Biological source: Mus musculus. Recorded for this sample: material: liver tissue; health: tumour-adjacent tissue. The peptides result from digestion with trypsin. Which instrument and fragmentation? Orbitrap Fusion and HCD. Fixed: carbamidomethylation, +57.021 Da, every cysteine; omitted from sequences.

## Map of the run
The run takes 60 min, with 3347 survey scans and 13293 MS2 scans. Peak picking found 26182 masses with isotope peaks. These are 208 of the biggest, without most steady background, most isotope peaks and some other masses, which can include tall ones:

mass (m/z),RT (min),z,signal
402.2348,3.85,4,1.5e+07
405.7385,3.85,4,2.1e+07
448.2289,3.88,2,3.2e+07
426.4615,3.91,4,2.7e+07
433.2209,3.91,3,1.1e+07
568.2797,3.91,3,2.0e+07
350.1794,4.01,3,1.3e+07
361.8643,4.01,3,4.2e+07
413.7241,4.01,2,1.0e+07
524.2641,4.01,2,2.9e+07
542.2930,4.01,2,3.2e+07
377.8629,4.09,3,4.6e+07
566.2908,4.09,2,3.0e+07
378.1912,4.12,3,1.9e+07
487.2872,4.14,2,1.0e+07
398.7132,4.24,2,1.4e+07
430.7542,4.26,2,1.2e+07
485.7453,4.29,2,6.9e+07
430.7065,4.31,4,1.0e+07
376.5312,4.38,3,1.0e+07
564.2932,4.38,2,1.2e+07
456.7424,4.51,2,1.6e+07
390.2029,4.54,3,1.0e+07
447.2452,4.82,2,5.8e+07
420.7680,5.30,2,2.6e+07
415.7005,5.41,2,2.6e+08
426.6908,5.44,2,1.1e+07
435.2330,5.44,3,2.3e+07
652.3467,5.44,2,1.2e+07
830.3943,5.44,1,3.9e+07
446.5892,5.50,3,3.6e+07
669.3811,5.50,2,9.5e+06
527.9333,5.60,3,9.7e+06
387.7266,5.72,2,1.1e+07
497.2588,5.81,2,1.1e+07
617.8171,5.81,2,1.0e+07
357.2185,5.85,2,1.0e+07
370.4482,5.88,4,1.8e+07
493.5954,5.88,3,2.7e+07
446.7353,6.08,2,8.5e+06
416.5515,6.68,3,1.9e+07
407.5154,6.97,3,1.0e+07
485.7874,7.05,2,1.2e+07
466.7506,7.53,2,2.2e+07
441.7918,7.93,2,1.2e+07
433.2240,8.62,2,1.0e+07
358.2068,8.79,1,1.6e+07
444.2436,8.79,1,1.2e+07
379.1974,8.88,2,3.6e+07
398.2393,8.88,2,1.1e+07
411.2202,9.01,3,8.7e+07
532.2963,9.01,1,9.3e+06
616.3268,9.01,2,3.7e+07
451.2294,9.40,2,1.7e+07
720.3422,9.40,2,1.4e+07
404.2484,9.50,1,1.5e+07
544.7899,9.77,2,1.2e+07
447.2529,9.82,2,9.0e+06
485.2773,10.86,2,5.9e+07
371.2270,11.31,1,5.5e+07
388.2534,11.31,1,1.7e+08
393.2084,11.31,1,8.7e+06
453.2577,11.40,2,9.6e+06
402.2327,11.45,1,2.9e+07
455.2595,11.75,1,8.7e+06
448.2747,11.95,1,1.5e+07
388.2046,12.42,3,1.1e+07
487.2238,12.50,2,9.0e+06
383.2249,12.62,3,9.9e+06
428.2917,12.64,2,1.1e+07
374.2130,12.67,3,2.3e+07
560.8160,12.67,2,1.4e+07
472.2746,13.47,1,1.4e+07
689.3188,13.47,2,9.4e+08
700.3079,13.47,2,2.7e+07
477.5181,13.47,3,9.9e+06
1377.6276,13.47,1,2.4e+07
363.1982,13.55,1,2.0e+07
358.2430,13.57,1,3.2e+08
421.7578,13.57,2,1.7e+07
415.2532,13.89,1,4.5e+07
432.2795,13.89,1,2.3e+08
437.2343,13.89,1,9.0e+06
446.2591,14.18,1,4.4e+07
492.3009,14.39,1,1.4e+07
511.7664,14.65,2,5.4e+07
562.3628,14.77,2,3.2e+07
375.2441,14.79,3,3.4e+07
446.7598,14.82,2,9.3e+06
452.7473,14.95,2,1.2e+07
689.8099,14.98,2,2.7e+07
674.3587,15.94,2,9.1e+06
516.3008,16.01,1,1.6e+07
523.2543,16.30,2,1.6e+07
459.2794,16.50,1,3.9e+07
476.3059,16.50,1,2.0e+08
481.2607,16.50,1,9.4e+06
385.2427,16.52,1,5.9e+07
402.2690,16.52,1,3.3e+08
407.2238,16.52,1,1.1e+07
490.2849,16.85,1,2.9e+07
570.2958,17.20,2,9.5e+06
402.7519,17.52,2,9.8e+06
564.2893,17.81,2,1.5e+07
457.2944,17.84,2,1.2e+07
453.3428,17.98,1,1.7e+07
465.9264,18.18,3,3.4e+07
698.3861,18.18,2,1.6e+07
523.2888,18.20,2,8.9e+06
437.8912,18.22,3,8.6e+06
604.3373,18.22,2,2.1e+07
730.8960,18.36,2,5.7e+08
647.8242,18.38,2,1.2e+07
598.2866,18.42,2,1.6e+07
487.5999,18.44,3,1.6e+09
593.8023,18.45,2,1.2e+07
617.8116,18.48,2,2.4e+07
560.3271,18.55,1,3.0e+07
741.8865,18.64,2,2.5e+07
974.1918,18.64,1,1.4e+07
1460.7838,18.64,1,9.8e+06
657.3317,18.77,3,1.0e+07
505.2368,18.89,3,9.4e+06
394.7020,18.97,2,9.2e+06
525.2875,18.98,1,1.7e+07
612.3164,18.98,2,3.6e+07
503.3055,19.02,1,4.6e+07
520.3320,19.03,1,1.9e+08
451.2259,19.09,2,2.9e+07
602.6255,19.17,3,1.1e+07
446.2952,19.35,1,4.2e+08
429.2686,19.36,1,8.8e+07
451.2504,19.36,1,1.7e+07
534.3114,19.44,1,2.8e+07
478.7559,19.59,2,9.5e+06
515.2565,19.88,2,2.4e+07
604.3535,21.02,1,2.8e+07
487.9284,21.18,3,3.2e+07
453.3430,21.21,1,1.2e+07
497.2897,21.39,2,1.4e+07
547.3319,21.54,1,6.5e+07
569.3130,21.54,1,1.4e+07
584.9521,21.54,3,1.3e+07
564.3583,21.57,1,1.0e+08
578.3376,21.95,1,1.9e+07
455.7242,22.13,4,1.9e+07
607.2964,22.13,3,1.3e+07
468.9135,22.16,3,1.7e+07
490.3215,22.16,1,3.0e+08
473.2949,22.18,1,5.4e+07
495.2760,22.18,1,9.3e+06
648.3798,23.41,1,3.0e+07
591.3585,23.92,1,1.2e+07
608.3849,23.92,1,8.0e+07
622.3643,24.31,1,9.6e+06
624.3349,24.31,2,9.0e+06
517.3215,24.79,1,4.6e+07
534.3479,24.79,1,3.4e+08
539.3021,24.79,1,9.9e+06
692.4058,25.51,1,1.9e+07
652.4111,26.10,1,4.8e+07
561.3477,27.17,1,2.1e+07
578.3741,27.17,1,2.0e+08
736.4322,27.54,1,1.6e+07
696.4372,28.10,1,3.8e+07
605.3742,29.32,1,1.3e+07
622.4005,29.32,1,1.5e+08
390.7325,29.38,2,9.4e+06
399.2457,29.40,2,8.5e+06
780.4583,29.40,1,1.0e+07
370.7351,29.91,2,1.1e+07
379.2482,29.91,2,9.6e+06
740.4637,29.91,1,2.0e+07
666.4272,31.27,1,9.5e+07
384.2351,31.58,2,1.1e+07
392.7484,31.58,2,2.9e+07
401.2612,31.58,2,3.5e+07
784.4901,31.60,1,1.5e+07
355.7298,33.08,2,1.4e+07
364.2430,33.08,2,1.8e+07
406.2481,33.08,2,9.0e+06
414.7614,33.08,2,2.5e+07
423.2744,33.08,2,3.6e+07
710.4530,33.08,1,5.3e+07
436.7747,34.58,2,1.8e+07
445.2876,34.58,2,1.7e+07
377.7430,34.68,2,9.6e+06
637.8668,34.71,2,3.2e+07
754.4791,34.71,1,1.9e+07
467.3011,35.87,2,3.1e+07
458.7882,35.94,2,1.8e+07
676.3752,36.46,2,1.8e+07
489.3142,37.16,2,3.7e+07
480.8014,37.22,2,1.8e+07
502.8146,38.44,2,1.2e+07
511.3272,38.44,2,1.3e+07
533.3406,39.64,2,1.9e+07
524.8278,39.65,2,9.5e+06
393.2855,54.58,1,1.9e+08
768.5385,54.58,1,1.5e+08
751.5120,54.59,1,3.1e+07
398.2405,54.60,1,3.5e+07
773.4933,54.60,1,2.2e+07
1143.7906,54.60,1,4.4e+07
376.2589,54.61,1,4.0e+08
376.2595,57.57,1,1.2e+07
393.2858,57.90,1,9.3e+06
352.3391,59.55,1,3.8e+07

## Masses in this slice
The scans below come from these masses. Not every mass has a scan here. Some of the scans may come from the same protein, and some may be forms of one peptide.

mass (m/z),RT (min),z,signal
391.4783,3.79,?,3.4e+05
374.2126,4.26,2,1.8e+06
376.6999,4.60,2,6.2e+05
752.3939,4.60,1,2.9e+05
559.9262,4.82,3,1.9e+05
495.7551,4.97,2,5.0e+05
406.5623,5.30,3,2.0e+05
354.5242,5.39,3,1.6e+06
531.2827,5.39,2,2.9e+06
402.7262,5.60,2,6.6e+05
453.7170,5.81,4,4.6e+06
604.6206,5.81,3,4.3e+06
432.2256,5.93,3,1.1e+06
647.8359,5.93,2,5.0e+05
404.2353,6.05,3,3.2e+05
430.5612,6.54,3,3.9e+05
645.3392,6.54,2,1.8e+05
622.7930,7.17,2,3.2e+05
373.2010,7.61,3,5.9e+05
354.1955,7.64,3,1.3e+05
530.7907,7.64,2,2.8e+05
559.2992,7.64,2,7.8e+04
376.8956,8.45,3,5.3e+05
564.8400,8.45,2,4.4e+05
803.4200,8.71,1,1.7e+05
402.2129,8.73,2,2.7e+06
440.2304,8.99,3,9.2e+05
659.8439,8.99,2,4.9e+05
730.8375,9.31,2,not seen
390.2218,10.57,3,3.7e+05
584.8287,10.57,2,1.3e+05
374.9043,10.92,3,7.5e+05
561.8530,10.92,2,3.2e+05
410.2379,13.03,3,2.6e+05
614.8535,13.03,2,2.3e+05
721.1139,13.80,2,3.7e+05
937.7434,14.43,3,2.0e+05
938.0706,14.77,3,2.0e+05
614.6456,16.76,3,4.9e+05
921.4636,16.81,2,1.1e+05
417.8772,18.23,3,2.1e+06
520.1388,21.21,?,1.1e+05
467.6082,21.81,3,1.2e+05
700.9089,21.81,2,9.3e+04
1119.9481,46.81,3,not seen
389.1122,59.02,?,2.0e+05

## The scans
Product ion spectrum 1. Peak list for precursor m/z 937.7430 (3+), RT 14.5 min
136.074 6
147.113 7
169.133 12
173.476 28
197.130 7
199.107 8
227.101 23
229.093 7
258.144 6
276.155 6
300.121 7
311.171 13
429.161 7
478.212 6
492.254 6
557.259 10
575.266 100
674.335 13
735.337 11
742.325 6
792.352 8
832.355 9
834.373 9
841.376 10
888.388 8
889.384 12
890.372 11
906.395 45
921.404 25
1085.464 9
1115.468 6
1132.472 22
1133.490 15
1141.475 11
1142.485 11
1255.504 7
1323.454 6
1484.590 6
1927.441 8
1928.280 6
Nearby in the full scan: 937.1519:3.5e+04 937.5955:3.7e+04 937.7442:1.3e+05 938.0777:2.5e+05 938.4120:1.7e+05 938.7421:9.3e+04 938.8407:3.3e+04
Assignments: 147.113 is y1, 276.155 is y2, 478.212 is y4, 575.266 is y5, 674.335 is y6, 834.373 is y7, 921.404 is y8, 1141.475 is y10, 1255.504 is y11, 735.337 is b5, 792.352 is b6, 906.395 is b7, 1132.472 is b9, 258.144 is y2-H2O, 557.259 is y5-H2O, 888.388 is b7-H2O, 889.384 is b7-NH3, 1115.468 is b9-NH3, 169.133 is internal PV-CO, 197.130 is internal PV, 199.107 is internal PE-CO, 227.101 is internal PE, 229.093 is internal NN, 300.121 is internal PSD, 311.171 is internal PVN, 429.161 is internal PSDE, 136.074 is immonium Y, 1142.485 is y10 iso1
ID: K[GG]FTDEGNPEPVNNNGYSCVPSDEK 99%
Source protein: Solute carrier organic anion transporter family member 1B2 (Slco1b2, Q9JJL3)

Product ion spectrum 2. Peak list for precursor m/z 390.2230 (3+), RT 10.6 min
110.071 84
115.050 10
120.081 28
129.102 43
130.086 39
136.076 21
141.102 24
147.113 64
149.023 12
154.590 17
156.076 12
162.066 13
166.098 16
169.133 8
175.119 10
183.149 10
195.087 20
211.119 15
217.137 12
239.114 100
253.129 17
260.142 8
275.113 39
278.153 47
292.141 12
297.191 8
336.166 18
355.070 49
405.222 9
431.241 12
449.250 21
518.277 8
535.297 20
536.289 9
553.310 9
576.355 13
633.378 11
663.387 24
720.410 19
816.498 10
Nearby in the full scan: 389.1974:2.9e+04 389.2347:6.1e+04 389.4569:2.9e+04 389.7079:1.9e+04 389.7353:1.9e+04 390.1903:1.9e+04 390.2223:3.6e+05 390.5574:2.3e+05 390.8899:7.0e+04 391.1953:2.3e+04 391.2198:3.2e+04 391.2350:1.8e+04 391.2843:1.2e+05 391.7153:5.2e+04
Assignments: 147.113 is y1, 278.153 is y2, 633.378 is y4, 720.410 is y5, 239.114 is b2, 336.166 is b3, 449.250 is b4, 129.102 is y1-H2O, 130.086 is y1-NH3, 260.142 is y2-H2O, 431.241 is b4-H2O, 518.277 is b5-H2O, 211.119 is a2, 110.071 is immonium H
ID: HTPLSK[GG]LMK 99%
Source protein: Small ubiquitin-related modifier 2 (Sumo2, P61957) (or a close relative)

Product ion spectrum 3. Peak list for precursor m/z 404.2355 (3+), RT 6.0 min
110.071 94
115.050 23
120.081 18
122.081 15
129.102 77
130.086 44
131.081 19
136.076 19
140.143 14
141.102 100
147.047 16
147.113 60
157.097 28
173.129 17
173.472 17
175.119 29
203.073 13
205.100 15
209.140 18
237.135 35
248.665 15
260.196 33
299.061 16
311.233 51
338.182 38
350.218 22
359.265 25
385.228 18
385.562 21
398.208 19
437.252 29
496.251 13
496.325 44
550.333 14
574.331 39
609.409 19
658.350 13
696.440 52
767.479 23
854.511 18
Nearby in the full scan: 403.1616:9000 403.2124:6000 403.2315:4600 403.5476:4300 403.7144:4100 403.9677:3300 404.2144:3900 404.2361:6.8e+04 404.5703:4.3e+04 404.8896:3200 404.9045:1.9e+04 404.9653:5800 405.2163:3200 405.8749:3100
Assignments: 147.113 is y1, 260.196 is y2, 359.265 is y3, 496.325 is y4, 248.665 is y4++, 609.409 is y5, 696.440 is y6, 767.479 is y7, 854.511 is y8, 129.102 is y1-H2O, 130.086 is y1-NH3, 338.182 is internal SLH, 350.218 is internal LHV, 437.252 is internal SLHV, 110.071 is immonium H
ID: K[GG]NSASLHVLK 99%
Source protein: Solute carrier organic anion transporter family member 1B2 (Slco1b2, Q9JJL3)

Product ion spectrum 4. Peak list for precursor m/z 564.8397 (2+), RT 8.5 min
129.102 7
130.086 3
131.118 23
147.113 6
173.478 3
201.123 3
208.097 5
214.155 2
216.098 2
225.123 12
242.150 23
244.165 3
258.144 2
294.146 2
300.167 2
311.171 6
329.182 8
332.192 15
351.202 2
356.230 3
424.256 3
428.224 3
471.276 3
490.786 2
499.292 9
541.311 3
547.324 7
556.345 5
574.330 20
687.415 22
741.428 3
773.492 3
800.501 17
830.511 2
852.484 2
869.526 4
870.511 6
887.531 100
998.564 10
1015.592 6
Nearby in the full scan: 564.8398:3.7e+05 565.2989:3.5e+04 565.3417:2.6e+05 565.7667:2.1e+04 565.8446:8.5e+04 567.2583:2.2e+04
Assignments: 147.113 is y1, 332.192 is y3, 574.330 is y4, 687.415 is y5, 800.501 is y6, 887.531 is y7, 1015.592 is y8, 242.150 is b2, 329.182 is b3, 129.102 is y1-H2O, 130.086 is y1-NH3, 258.144 is y2-NH3, 869.526 is y7-H2O, 870.511 is y7-NH3, 998.564 is y8-NH3, 499.292 is y8-H2O++, 225.123 is b2-NH3, 311.171 is b3-H2O, 424.256 is b4-H2O, 214.155 is a2, 201.123 is internal SL, 216.098 is internal QS, 300.167 is internal K[GG]G, 356.230 is internal LK[GG], 428.224 is internal K[GG]GQ, 541.311 is internal LK[GG]GQ, 556.345 is internal SLLK[GG]
ID: LQSLLK[GG]GQK 99%
Source protein: Aldehyde dehydrogenase family 3 member A2 (Aldh3a2, P47740)

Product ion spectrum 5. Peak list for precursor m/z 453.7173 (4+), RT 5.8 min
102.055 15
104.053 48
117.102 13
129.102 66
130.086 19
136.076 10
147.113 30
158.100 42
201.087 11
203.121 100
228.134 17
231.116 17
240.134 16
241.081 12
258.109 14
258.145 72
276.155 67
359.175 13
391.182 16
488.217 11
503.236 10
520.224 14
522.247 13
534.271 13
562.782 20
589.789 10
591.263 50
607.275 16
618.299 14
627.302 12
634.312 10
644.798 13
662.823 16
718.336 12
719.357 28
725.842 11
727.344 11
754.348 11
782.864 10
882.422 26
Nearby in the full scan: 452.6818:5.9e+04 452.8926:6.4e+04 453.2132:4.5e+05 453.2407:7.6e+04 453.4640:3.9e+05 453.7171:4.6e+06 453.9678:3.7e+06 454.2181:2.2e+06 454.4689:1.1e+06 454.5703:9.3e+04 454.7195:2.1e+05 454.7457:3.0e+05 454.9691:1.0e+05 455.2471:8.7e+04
Assignments: 147.113 is y1, 276.155 is y2, 391.182 is y3, 520.224 is y4, 591.263 is y5, 719.357 is y6, 882.422 is y7, 562.782 is y8++, 627.302 is y9++, 662.823 is y10++, 727.344 is y11++, 231.116 is b2, 359.175 is b3, 488.217 is b4, 129.102 is y1-H2O, 130.086 is y1-NH3, 258.145 is y2-H2O, 618.299 is y9-H2O++, 718.336 is y11-H2O++, 782.864 is y12-NH3++, 203.121 is a2, 201.087 is internal EA, 228.134 is internal VQ, 258.109 is internal QE, 102.055 is immonium E, 104.053 is immonium M, 136.076 is immonium Y
ID: MVQEAEK[GG]YKAEDEK 99%
Source protein: Heat shock cognate 71 kDa protein (Hspa8, P63017)

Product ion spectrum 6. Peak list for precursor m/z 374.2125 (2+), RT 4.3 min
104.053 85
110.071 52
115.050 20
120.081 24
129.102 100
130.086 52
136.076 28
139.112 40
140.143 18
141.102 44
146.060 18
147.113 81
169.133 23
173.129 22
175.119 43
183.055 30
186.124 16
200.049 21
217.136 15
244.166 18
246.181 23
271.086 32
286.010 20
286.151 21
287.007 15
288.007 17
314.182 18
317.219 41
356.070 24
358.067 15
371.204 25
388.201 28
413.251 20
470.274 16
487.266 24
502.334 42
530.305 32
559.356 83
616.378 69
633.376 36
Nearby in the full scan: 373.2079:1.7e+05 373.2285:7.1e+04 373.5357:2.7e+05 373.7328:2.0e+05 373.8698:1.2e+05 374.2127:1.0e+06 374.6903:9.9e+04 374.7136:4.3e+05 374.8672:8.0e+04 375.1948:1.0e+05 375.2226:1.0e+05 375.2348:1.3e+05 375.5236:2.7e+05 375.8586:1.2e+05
Assignments: 147.113 is y1, 388.201 is b3, 487.266 is b4, 129.102 is y1-H2O, 130.086 is y1-NH3, 186.124 is y2-H2O
ID: KVCVGGK 85% or another sequence or form 15%
Source protein: Serine/threonine-protein phosphatase 2A 55 kDa regulatory subunit B beta isoform (Ppp2r2b, Q6ZWR4)

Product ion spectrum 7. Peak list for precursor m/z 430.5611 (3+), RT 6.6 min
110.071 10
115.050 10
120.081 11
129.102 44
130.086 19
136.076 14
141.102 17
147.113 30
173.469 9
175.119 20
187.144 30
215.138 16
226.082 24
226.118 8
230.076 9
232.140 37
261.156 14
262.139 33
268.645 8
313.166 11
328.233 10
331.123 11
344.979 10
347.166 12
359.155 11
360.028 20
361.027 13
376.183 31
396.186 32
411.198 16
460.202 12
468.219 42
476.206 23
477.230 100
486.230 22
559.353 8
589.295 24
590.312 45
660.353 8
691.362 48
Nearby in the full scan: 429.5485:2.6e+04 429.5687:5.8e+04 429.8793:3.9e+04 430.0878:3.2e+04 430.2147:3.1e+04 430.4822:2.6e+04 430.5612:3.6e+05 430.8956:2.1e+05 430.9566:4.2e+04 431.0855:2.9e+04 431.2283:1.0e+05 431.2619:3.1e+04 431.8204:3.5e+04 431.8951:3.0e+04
Assignments: 147.113 is y1, 262.139 is y2, 376.183 is y3, 477.230 is y4, 590.312 is y5, 691.362 is y6, 486.230 is b3, 129.102 is y1-H2O, 130.086 is y1-NH3, 359.155 is y3-NH3, 460.202 is y4-NH3, 226.082 is b2-H2O, 468.219 is b3-H2O, 187.144 is internal IT-CO, 215.138 is internal IT, 230.076 is internal ND, 331.123 is internal TND
ID: ENK[GG]ITITNDK 99%
Source protein: Heat shock cognate 71 kDa protein (Hspa8, P63017) (or a close relative)

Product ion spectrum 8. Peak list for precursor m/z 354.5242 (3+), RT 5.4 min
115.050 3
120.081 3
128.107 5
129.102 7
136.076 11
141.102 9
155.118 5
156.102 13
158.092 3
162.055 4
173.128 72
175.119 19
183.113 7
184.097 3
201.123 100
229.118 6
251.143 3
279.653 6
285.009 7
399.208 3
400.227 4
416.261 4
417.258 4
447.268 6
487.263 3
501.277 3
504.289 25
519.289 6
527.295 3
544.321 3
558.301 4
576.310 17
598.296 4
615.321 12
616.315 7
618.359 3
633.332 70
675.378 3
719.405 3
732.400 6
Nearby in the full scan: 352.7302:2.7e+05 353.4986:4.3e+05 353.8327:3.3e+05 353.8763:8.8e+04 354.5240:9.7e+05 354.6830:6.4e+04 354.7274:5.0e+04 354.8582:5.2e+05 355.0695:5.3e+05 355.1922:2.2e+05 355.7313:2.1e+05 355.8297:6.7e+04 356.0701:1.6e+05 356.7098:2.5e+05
Assignments: 175.119 is y1, 417.258 is y2, 504.289 is y3, 633.332 is y4, 732.400 is y5, 229.118 is b2, 158.092 is y1-NH3, 400.227 is y2-NH3, 487.263 is y3-NH3, 615.321 is y4-H2O, 201.123 is a2
ID: DITVESK[GG]R 99%
Source protein: Translin-associated protein X (Tsnax, Q9QZE7)

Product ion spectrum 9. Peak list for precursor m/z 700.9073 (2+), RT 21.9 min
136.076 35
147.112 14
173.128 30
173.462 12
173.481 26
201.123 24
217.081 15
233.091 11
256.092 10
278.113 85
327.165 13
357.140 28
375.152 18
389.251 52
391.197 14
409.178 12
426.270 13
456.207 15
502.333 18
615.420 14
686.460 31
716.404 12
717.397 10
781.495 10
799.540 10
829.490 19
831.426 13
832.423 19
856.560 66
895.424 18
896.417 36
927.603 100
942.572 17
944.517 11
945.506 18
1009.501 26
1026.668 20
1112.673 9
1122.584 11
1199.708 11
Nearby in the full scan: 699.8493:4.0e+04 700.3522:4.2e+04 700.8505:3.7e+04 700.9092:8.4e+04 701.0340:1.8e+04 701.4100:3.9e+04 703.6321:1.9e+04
Assignments: 147.112 is y1, 389.251 is y2, 502.333 is y3, 615.420 is y4, 686.460 is y5, 799.540 is y6, 856.560 is y7, 927.603 is y8, 1026.668 is y9, 375.152 is b4, 256.092 is b3-H2O, 357.140 is b4-H2O, 456.207 is b5-H2O, 173.128 is internal TV-CO, 201.123 is internal TV, 217.081 is internal TD
ID: GTDTVAGIALIK[GG]K 95%
Source protein: Nicotinamide phosphoribosyltransferase (Nampt, Q99KQ4)

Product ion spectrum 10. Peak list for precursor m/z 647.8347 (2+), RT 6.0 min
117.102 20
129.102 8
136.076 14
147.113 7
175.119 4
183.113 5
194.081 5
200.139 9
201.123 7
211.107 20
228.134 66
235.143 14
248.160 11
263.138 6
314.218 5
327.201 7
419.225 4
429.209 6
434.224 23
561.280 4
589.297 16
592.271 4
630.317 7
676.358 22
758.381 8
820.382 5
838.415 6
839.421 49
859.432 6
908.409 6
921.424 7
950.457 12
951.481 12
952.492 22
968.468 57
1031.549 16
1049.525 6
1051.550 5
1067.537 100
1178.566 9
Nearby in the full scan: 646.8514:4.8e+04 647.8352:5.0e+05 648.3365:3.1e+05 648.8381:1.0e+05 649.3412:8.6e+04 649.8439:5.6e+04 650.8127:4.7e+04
Assignments: 147.113 is y1, 248.160 is y2, 434.224 is y4, 676.358 is y5, 839.421 is y6, 968.468 is y7, 1067.537 is y8, 228.134 is b2, 327.201 is b3, 129.102 is y1-H2O, 950.457 is y7-H2O, 1049.525 is y8-H2O, 1178.566 is y9-NH3, 589.297 is y9-H2O++, 211.107 is b2-NH3, 200.139 is a2, 429.209 is internal K[GG]GE, 592.271 is internal EYK[GG]G, 136.076 is immonium Y
ID: VQVEYK[GG]GETK 99%
Source protein: Heat shock cognate 71 kDa protein (Hspa8, P63017)

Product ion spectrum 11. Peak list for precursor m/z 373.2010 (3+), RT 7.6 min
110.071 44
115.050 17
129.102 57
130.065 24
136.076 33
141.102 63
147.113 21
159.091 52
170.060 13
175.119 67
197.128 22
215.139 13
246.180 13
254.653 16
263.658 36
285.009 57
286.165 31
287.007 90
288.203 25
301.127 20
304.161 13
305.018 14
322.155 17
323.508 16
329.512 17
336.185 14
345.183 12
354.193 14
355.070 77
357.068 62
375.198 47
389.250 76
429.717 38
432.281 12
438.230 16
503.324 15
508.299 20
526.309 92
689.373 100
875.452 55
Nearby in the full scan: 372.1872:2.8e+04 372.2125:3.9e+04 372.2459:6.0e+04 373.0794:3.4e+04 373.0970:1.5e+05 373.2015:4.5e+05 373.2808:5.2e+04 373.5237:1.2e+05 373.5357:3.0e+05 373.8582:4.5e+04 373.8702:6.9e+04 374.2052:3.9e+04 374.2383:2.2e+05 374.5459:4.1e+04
Assignments: 175.119 is y1, 288.203 is y2, 389.250 is y3, 526.309 is y4, 263.658 is y4++, 689.373 is y5, 875.452 is y6, 438.230 is y6++, 508.299 is y4-H2O, 254.653 is y4-H2O++, 336.185 is y5-H2O++, 429.717 is y6-NH3++, 197.128 is internal TL-H2O, 215.139 is internal TL, 301.127 is internal YH, 110.071 is immonium H, 136.076 is immonium Y, 159.091 is immonium W
ID: K[GG]WYHTLR 99%
Source protein: F-box/LRR-repeat protein 6 (Fbxl6, Q9QXW0)

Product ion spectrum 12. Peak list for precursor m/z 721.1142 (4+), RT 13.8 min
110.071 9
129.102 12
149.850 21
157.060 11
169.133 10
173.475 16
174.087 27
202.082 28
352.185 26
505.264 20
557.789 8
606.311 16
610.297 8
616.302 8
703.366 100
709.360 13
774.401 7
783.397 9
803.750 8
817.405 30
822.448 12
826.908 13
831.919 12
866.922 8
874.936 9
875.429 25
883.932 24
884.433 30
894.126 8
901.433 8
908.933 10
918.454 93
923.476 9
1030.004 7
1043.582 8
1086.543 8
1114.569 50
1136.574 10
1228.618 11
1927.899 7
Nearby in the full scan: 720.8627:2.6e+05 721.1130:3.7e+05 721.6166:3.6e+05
Assignments: 505.264 is y4, 606.311 is y5, 703.366 is y6, 352.185 is y6++, 817.405 is y7, 918.454 is y8, 1114.569 is y10, 557.789 is y10++, 1228.618 is y11, 908.933 is y16++, 1030.004 is y17++, 1086.543 is y18++, 202.082 is b2, 610.297 is b6, 709.360 is b7, 822.448 is b8, 826.908 is b14++, 883.932 is b15++, 129.102 is y1-H2O, 901.433 is y8-NH3, 874.936 is b15-H2O++, 875.429 is b15-NH3++, 174.087 is a2, 110.071 is immonium H, 884.433 is b15++ iso1
ID: NSASLHVLK[GG]TDEDKNPVTNPTTQEK as its M+1 isotope 80% or NSASLHVLKTDEDK[GG]NPVTNPTTQEK as its M+1 isotope 15%
Source protein: Solute carrier organic anion transporter family member 1B2 (Slco1b2, Q9JJL3)

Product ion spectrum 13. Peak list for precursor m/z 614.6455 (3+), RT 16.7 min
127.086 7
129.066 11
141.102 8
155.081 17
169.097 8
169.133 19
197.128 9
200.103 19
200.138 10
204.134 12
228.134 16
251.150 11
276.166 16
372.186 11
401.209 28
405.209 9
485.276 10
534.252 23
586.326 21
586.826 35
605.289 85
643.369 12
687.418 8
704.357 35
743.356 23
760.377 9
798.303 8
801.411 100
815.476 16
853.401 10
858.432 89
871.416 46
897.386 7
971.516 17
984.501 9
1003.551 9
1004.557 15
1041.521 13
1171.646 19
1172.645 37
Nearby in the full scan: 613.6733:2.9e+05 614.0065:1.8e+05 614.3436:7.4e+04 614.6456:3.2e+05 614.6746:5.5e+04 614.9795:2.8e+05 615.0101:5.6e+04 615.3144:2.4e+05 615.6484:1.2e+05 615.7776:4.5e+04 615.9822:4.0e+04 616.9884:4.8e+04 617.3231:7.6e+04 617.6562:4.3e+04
Assignments: 276.166 is y2, 405.209 is y3, 534.252 is y4, 605.289 is y5, 704.357 is y6, 801.411 is y7, 401.209 is y7++, 858.432 is y8, 971.516 is y9, 372.186 is b2, 485.276 is b3, 743.356 is b5, 871.416 is b6, 984.501 is b7, 1041.521 is b8, 853.401 is b6-H2O, 127.086 is internal GP-CO, 155.081 is internal GP, 169.133 is internal PV-CO, 197.128 is internal PV
ID: K[GG]ELEEQLGPVAEETR 99%
Source protein: Apolipoprotein E (Apoe, P08226)

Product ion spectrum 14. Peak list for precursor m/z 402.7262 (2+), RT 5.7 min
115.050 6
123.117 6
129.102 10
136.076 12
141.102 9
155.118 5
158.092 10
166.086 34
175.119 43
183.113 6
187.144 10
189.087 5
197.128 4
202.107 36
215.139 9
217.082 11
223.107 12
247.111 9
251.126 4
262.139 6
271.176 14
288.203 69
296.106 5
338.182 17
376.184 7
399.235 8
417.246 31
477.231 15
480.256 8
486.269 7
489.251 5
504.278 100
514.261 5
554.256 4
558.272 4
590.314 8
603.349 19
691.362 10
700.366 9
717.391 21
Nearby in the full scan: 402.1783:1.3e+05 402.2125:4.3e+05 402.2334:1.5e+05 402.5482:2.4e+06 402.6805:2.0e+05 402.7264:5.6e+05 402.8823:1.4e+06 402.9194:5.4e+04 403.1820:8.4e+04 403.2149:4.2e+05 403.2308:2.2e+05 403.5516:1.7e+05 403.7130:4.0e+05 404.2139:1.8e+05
Relative to scan 7, this peptide measures about 485.22 Da lighter. The peaks in common include scan 7's y2, y3, y4, y5 and y6.
Assignments: 262.139 is y2, 376.184 is y3, 477.231 is y4, 590.314 is y5, 691.362 is y6, 215.139 is b2, 129.102 is y1-H2O, 197.128 is b2-H2O, 187.144 is a2
ID: ITITNDK 90%
Source protein: Heat shock cognate 71 kDa protein (Hspa8, P63017) (or a close relative)

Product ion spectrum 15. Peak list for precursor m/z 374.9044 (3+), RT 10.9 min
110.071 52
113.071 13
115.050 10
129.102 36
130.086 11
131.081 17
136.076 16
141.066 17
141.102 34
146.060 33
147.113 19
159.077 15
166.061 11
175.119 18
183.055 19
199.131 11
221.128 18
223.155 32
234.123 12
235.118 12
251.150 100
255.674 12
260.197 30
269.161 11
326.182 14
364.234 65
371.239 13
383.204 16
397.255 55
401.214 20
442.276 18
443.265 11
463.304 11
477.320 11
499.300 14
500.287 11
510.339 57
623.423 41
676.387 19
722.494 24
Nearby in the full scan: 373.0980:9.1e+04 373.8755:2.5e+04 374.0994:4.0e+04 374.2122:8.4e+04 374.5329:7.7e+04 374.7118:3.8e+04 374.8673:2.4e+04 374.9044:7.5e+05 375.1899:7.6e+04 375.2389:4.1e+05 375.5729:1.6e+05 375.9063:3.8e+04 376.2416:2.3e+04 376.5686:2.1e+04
Assignments: 147.113 is y1, 260.197 is y2, 397.255 is y3, 199.131 is y3++, 510.339 is y4, 255.674 is y4++, 623.423 is y5, 722.494 is y6, 159.077 is b2, 401.214 is b3, 500.287 is b4, 129.102 is y1-H2O, 130.086 is y1-NH3, 141.066 is b2-H2O, 383.204 is b3-H2O, 131.081 is a2, 223.155 is internal LH-CO, 251.150 is internal LH, 364.234 is internal ILH, 463.304 is internal VILH, 477.320 is internal ILHL, 110.071 is immonium H
ID: GTK[GG]VILHLK 99%
Source protein: Heat shock protein HSP 90-beta (Hsp90ab1, P11499) (or a close relative)

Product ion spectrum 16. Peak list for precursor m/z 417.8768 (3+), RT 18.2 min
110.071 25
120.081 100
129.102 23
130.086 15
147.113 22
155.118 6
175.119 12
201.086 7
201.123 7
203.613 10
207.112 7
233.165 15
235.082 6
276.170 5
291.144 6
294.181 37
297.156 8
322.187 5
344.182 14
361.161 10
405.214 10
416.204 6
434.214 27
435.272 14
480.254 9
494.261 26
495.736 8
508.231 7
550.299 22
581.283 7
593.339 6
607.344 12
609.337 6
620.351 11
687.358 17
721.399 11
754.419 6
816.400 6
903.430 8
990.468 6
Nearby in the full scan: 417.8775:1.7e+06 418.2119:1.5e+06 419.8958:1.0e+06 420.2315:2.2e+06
Assignments: 147.113 is y1, 294.181 is y2, 494.261 is y4, 607.344 is y5, 754.419 is y6, 129.102 is y1-H2O, 130.086 is y1-NH3, 276.170 is y2-H2O, 405.214 is y3-H2O, 297.156 is b3-CH4SO, 434.214 is b4-CH4SO, 581.283 is b5-CH4SO, 201.086 is internal AE, 110.071 is immonium H, 120.081 is immonium F
ID: M[Oxidation]VNHFIAEFK 95%
Source protein: Heat shock cognate 71 kDa protein (Hspa8, P63017)

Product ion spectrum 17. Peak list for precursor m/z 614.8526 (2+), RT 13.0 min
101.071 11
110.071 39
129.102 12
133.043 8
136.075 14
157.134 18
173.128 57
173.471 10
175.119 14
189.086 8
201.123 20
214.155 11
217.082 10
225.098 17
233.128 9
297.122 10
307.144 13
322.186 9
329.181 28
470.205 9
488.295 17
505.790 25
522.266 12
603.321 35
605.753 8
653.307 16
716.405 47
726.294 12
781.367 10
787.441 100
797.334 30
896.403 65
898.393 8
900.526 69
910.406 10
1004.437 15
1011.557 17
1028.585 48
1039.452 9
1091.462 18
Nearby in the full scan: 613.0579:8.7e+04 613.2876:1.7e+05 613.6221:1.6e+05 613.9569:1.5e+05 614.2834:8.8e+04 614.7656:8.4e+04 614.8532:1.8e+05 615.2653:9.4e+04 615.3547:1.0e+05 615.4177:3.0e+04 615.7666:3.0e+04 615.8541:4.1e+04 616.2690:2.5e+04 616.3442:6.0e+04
Assignments: 175.119 is y1, 488.295 is y3, 603.321 is y4, 716.405 is y5, 787.441 is y6, 900.526 is y7, 1028.585 is y8, 201.123 is b2, 329.181 is b3, 1011.557 is y8-NH3, 505.790 is y8-H2O++, 173.128 is a2, 101.071 is immonium Q
ID: TVQLALDK[GG]AR 99%
Source protein: Bile salt export pump (Abcb11, Q9QY30)

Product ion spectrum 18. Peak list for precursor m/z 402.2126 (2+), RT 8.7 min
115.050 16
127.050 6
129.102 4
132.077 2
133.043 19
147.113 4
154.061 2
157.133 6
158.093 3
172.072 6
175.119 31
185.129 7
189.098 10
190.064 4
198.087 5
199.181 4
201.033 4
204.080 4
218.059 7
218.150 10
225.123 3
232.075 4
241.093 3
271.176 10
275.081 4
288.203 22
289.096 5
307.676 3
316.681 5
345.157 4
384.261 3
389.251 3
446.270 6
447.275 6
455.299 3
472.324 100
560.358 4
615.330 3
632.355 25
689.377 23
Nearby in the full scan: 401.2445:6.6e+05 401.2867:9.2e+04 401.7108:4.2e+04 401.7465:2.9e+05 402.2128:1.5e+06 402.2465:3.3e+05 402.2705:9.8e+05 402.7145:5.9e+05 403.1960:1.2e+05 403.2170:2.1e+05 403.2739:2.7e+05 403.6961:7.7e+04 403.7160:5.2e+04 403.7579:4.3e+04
Assignments: 175.119 is y1, 288.203 is y2, 472.324 is y4, 632.355 is y5, 316.681 is y5++, 689.377 is y6, 115.050 is b2, 172.072 is b3, 158.093 is y1-NH3, 271.176 is y2-NH3, 384.261 is y3-NH3, 455.299 is y4-NH3, 615.330 is y5-NH3, 154.061 is b3-H2O, 157.133 is internal AL-CO, 185.129 is internal AL, 190.064 is internal GC-CO, 204.080 is internal CA-CO, 218.059 is internal GC, 232.075 is internal CA, 275.081 is internal GGC, 289.096 is internal GCA, 345.157 is internal CAL, 133.043 is immonium C(cam)
ID: GGGCALLR 99%
Source protein: 60 kDa heat shock protein, mitochondrial (Hspd1, P63038)

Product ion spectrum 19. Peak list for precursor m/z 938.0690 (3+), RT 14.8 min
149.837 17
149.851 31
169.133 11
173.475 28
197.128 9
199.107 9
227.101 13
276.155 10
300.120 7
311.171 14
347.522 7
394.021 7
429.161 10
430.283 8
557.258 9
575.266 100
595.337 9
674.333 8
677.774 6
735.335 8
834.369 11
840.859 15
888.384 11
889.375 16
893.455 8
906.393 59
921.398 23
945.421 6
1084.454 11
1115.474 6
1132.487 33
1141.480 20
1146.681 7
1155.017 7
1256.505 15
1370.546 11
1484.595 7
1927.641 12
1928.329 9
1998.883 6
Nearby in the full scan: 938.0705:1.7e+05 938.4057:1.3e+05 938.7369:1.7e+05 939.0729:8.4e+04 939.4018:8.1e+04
Compared with scan 1, this peptide measures about 0.98 Da heavier. Recurring here: that scan's b7, b9, y2, y5, y6, y7, y8 and y10. Shifted by that mass: scan 1's y11 to 1256.505.
Assignments: 276.155 is y2, 575.266 is y5, 674.333 is y6, 834.369 is y7, 921.398 is y8, 1084.454 is y9, 1141.480 is y10, 1256.505 is y11, 1370.546 is y12, 1484.595 is y13, 840.859 is y15++, 735.335 is b5, 906.393 is b7, 1132.487 is b9, 557.258 is y5-H2O, 888.384 is b7-H2O, 889.375 is b7-NH3, 169.133 is internal PV-CO, 197.128 is internal PV, 199.107 is internal PE-CO, 227.101 is internal PE, 300.120 is internal PSD, 311.171 is internal PVN, 429.161 is internal PSDE
ID: K[GG]FTDEGNPEPVNNN[Deamidated]GYSCVPSDEK 90%
Source protein: Solute carrier organic anion transporter family member 1B2 (Slco1b2, Q9JJL3)

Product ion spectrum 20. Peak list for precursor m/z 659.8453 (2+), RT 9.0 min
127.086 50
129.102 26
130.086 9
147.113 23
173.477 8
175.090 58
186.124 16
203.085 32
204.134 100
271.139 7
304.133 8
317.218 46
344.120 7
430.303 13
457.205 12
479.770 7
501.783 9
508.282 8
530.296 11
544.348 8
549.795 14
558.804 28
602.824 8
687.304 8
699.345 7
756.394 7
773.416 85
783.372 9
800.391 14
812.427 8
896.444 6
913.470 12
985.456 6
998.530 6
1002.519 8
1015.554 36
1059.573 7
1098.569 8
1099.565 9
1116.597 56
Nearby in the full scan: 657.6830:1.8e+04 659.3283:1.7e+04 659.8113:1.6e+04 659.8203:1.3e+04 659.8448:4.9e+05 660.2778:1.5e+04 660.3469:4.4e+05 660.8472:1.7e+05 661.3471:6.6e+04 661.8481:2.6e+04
Assignments: 147.113 is y1, 204.134 is y2, 317.218 is y3, 430.303 is y4, 544.348 is y5, 773.416 is y7, 1015.554 is y8, 508.282 is y8++, 1116.597 is y9, 558.804 is y9++, 203.085 is b2, 304.133 is b3, 129.102 is y1-H2O, 130.086 is y1-NH3, 186.124 is y2-H2O, 756.394 is y7-NH3, 998.530 is y8-NH3, 1099.565 is y9-NH3, 549.795 is y9-H2O++, 175.090 is a2, 344.120 is internal DNN, 457.205 is internal DNNL
ID: AMTK[GG]DNNLLGK 99%
Source protein: Heat shock cognate 71 kDa protein (Hspa8, P63017) (or a close relative)

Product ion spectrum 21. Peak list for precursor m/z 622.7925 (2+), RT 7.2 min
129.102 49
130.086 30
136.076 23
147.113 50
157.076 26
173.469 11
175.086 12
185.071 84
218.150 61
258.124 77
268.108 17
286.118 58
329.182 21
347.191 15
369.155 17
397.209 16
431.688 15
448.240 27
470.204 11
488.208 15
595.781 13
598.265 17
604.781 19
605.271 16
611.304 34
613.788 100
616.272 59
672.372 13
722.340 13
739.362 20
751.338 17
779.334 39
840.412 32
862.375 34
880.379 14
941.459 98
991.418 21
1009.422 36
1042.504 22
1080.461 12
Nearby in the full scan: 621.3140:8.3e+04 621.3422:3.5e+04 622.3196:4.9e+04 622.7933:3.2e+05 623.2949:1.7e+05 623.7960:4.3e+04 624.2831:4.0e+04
Assignments: 147.113 is y1, 218.150 is y2, 347.191 is y3, 448.240 is y4, 611.304 is y5, 739.362 is y6, 840.412 is y7, 941.459 is y8, 1042.504 is y9, 129.102 is y1-H2O, 130.086 is y1-NH3, 329.182 is y3-H2O, 722.340 is y6-NH3, 286.118 is b2-H2O, 616.272 is b5-H2O, 779.334 is b6-H2O, 880.379 is b7-H2O, 1009.422 is b8-H2O, 1080.461 is b9-H2O, 175.086 is a1, 613.788 is precursor-H2O++, 136.076 is immonium Y
ID: W[Oxidation]TTTQYTEAK 90%
Source protein: Dimethylglycine dehydrogenase, mitochondrial (Dmgdh, Q9DBT9)

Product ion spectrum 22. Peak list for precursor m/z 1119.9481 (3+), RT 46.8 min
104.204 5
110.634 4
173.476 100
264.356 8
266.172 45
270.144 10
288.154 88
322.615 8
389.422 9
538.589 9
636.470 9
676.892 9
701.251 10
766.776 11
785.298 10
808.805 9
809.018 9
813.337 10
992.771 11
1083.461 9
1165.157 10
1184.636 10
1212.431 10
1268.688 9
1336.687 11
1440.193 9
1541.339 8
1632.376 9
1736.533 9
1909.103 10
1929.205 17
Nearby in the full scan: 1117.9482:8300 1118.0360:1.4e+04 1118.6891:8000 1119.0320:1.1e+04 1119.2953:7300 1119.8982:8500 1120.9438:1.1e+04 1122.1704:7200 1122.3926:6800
Assignments: none
ID: unknown

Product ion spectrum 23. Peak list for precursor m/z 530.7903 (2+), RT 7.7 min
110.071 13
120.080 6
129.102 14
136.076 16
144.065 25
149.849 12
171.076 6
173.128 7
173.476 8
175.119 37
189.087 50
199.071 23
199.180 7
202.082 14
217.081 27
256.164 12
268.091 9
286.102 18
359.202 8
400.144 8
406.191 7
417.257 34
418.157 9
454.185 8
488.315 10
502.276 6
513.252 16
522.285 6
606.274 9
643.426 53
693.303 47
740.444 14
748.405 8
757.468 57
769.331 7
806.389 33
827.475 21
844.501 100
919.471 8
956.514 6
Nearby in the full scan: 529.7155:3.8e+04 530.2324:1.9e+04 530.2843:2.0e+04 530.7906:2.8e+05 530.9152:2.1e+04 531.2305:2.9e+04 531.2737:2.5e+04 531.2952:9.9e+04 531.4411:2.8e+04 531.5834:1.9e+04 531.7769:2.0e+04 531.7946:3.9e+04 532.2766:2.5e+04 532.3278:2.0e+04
Assignments: 175.119 is y1, 417.257 is y2, 643.426 is y4, 757.468 is y5, 844.501 is y6, 217.081 is b2, 418.157 is b4, 740.444 is y5-NH3, 827.475 is y6-NH3, 199.071 is b2-H2O, 286.102 is b3-H2O, 400.144 is b4-H2O, 189.087 is a2, 202.082 is internal SN
ID: DTSNLLK[GG]R 99%
Source protein: Cysteine sulfinic acid decarboxylase (Csad, Q9DBE0)

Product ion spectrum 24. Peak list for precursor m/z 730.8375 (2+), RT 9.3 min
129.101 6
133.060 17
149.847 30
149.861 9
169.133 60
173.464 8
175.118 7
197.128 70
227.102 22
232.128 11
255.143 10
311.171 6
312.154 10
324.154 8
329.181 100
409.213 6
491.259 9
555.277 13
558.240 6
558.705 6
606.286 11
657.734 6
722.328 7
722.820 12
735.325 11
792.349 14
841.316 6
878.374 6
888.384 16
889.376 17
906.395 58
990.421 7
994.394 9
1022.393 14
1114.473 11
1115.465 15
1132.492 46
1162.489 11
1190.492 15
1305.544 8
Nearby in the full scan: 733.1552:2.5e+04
Relative to scan 1, the neutral mass is about 1350.55 Da lighter. Shared peaks include scan 1's b5, b6, b7 and b9.
Assignments: 133.060 is y1, 232.128 is y2, 329.181 is y3, 555.277 is y5, 491.259 is b3, 606.286 is b4, 735.325 is b5, 792.349 is b6, 906.395 is b7, 1132.492 is b9, 311.171 is y3-H2O, 312.154 is y3-NH3, 888.384 is b7-H2O, 889.376 is b7-NH3, 1114.473 is b9-H2O, 1115.465 is b9-NH3, 558.240 is b9-NH3++, 722.328 is precursor-NH3++, 169.133 is internal PV-CO, 197.128 is internal PV, 227.102 is internal PE, 324.154 is internal PEP
ID: K[GG]FTDEGNPEPVN 99%
Source protein: Solute carrier organic anion transporter family member 1B2 (Slco1b2, Q9JJL3)

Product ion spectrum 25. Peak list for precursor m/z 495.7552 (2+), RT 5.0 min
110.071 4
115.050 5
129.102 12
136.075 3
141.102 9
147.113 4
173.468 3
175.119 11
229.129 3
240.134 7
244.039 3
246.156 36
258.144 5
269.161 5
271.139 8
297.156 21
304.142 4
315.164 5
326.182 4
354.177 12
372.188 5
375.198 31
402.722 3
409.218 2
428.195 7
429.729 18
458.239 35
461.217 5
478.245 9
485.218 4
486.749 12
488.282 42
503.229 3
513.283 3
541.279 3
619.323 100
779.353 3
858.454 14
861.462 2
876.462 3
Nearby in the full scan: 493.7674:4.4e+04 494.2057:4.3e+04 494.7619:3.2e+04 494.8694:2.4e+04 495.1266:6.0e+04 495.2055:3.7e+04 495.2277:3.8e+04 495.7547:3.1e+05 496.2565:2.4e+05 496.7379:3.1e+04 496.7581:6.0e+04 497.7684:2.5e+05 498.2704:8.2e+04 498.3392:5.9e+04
Assignments: 175.119 is y1, 246.156 is y2, 375.198 is y3, 488.282 is y4, 619.323 is y5, 861.462 is y6, 372.188 is b2, 503.229 is b3, 229.129 is y2-NH3, 354.177 is b2-H2O, 485.218 is b3-H2O, 486.749 is precursor-H2O++
ID: EK[GG]MLEAR 99%
Source protein: Large neutral amino acids transporter small subunit 1 (Slc7a5, Q9Z127)

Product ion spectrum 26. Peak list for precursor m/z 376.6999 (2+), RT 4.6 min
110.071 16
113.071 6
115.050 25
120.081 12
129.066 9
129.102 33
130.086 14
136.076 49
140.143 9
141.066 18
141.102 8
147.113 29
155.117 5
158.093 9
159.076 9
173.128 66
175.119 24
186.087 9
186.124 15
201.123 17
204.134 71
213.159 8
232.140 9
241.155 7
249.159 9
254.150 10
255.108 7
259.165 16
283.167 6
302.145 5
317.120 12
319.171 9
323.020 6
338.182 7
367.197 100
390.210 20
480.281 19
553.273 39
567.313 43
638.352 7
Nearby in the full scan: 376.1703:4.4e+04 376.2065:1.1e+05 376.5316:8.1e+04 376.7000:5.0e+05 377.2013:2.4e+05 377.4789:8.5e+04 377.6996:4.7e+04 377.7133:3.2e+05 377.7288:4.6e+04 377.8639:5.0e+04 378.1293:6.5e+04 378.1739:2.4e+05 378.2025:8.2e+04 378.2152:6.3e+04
Assignments: 147.113 is y1, 204.134 is y2, 367.197 is y3, 480.281 is y4, 567.313 is y5, 638.352 is y6, 115.050 is b2, 186.087 is b3, 129.102 is y1-H2O, 130.086 is y1-NH3, 186.124 is y2-H2O, 255.108 is b4-H2O, 158.093 is a3, 129.066 is internal GA, 141.066 is internal AS-H2O, 159.076 is internal AS, 173.128 is internal SI-CO, 201.123 is internal SI, 136.076 is immonium Y
ID: GGASIYGK 99%
Source protein: Peptidyl-prolyl cis-trans isomerase-like 1 (Ppil1, Q9D0W5)

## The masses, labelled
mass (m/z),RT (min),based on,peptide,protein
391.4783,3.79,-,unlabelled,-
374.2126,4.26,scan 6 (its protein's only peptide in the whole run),KVCVGGK,Ppp2r2b (rests on one peptide)
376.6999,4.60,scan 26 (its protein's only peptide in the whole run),GGASIYGK,Ppil1 (rests on one peptide)
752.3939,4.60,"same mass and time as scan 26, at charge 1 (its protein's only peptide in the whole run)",GGASIYGK,Ppil1 (rests on one peptide)
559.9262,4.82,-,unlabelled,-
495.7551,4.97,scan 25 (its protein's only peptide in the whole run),EK[GG]MLEAR,Slc7a5 (rests on one peptide)
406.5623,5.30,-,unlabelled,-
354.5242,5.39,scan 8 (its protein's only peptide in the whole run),DITVESK[GG]R,Tsnax (rests on one peptide)
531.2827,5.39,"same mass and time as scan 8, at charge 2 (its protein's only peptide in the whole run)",DITVESK[GG]R,Tsnax (rests on one peptide)
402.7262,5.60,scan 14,ITITNDK,Hspa8 (or a close relative)
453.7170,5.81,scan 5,MVQEAEK[GG]YKAEDEK,Hspa8
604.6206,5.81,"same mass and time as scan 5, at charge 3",MVQEAEK[GG]YKAEDEK,Hspa8
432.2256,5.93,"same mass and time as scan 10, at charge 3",VQVEYK[GG]GETK,Hspa8
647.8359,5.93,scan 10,VQVEYK[GG]GETK,Hspa8
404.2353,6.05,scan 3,K[GG]NSASLHVLK,Slco1b2
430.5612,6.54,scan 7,ENK[GG]ITITNDK,Hspa8 (or a close relative)
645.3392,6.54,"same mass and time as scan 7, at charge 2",ENK[GG]ITITNDK,Hspa8 (or a close relative)
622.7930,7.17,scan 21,W[Oxidation]TTTQYTEAK,Dmgdh
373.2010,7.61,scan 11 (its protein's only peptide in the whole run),K[GG]WYHTLR,Fbxl6 (rests on one peptide)
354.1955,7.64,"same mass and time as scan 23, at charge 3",DTSNLLK[GG]R,Csad
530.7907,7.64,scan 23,DTSNLLK[GG]R,Csad
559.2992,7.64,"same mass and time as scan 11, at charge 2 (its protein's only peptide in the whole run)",K[GG]WYHTLR,Fbxl6 (rests on one peptide)
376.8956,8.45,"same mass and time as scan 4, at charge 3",LQSLLK[GG]GQK,Aldh3a2
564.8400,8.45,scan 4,LQSLLK[GG]GQK,Aldh3a2
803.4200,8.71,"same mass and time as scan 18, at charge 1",GGGCALLR,Hspd1
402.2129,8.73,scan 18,GGGCALLR,Hspd1
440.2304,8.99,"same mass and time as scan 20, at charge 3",AMTK[GG]DNNLLGK,Hspa8 (or a close relative)
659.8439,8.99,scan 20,AMTK[GG]DNNLLGK,Hspa8 (or a close relative)
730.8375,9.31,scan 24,K[GG]FTDEGNPEPVN,Slco1b2
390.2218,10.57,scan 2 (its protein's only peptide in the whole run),HTPLSK[GG]LMK,Sumo2 (or a close relative) (rests on one peptide)
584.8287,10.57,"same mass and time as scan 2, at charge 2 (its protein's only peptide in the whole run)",HTPLSK[GG]LMK,Sumo2 (or a close relative) (rests on one peptide)
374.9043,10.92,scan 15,GTK[GG]VILHLK,Hsp90ab1 (or a close relative)
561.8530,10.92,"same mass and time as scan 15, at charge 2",GTK[GG]VILHLK,Hsp90ab1 (or a close relative)
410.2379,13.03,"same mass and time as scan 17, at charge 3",TVQLALDK[GG]AR,Abcb11
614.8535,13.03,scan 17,TVQLALDK[GG]AR,Abcb11
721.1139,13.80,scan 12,NSASLHVLK[GG]TDEDKNPVTNPTTQEK as its M+1 isotope (site uncertain),Slco1b2
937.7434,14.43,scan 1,K[GG]FTDEGNPEPVNNNGYSCVPSDEK,Slco1b2
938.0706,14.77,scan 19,K[GG]FTDEGNPEPVNNN[Deamidated]GYSCVPSDEK,Slco1b2
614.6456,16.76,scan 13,K[GG]ELEEQLGPVAEETR,Apoe
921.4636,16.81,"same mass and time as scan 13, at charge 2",K[GG]ELEEQLGPVAEETR,Apoe
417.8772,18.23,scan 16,M[Oxidation]VNHFIAEFK,Hspa8
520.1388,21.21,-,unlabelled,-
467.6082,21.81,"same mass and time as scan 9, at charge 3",GTDTVAGIALIK[GG]K,Nampt
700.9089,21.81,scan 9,GTDTVAGIALIK[GG]K,Nampt
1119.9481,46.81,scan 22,unlabelled,-
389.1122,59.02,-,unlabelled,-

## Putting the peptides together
- Scans 1, 3, 12, 19 and 24: 4 peptides of Solute carrier organic anion transporter family member 1B2 (Slco1b2, Q9JJL3). These scans cover residues 286-311 and 660-683 of its 689 residues.
- Scans 5, 7, 10, 14, 16 and 20: 6 peptides of Heat shock cognate 71 kDa protein (Hspa8, P63017). These scans cover residues 103-112, 237-246, 448-458, 498-507 and 518-531 of its 646 residues. 3 of the peptides could also come from a close relative.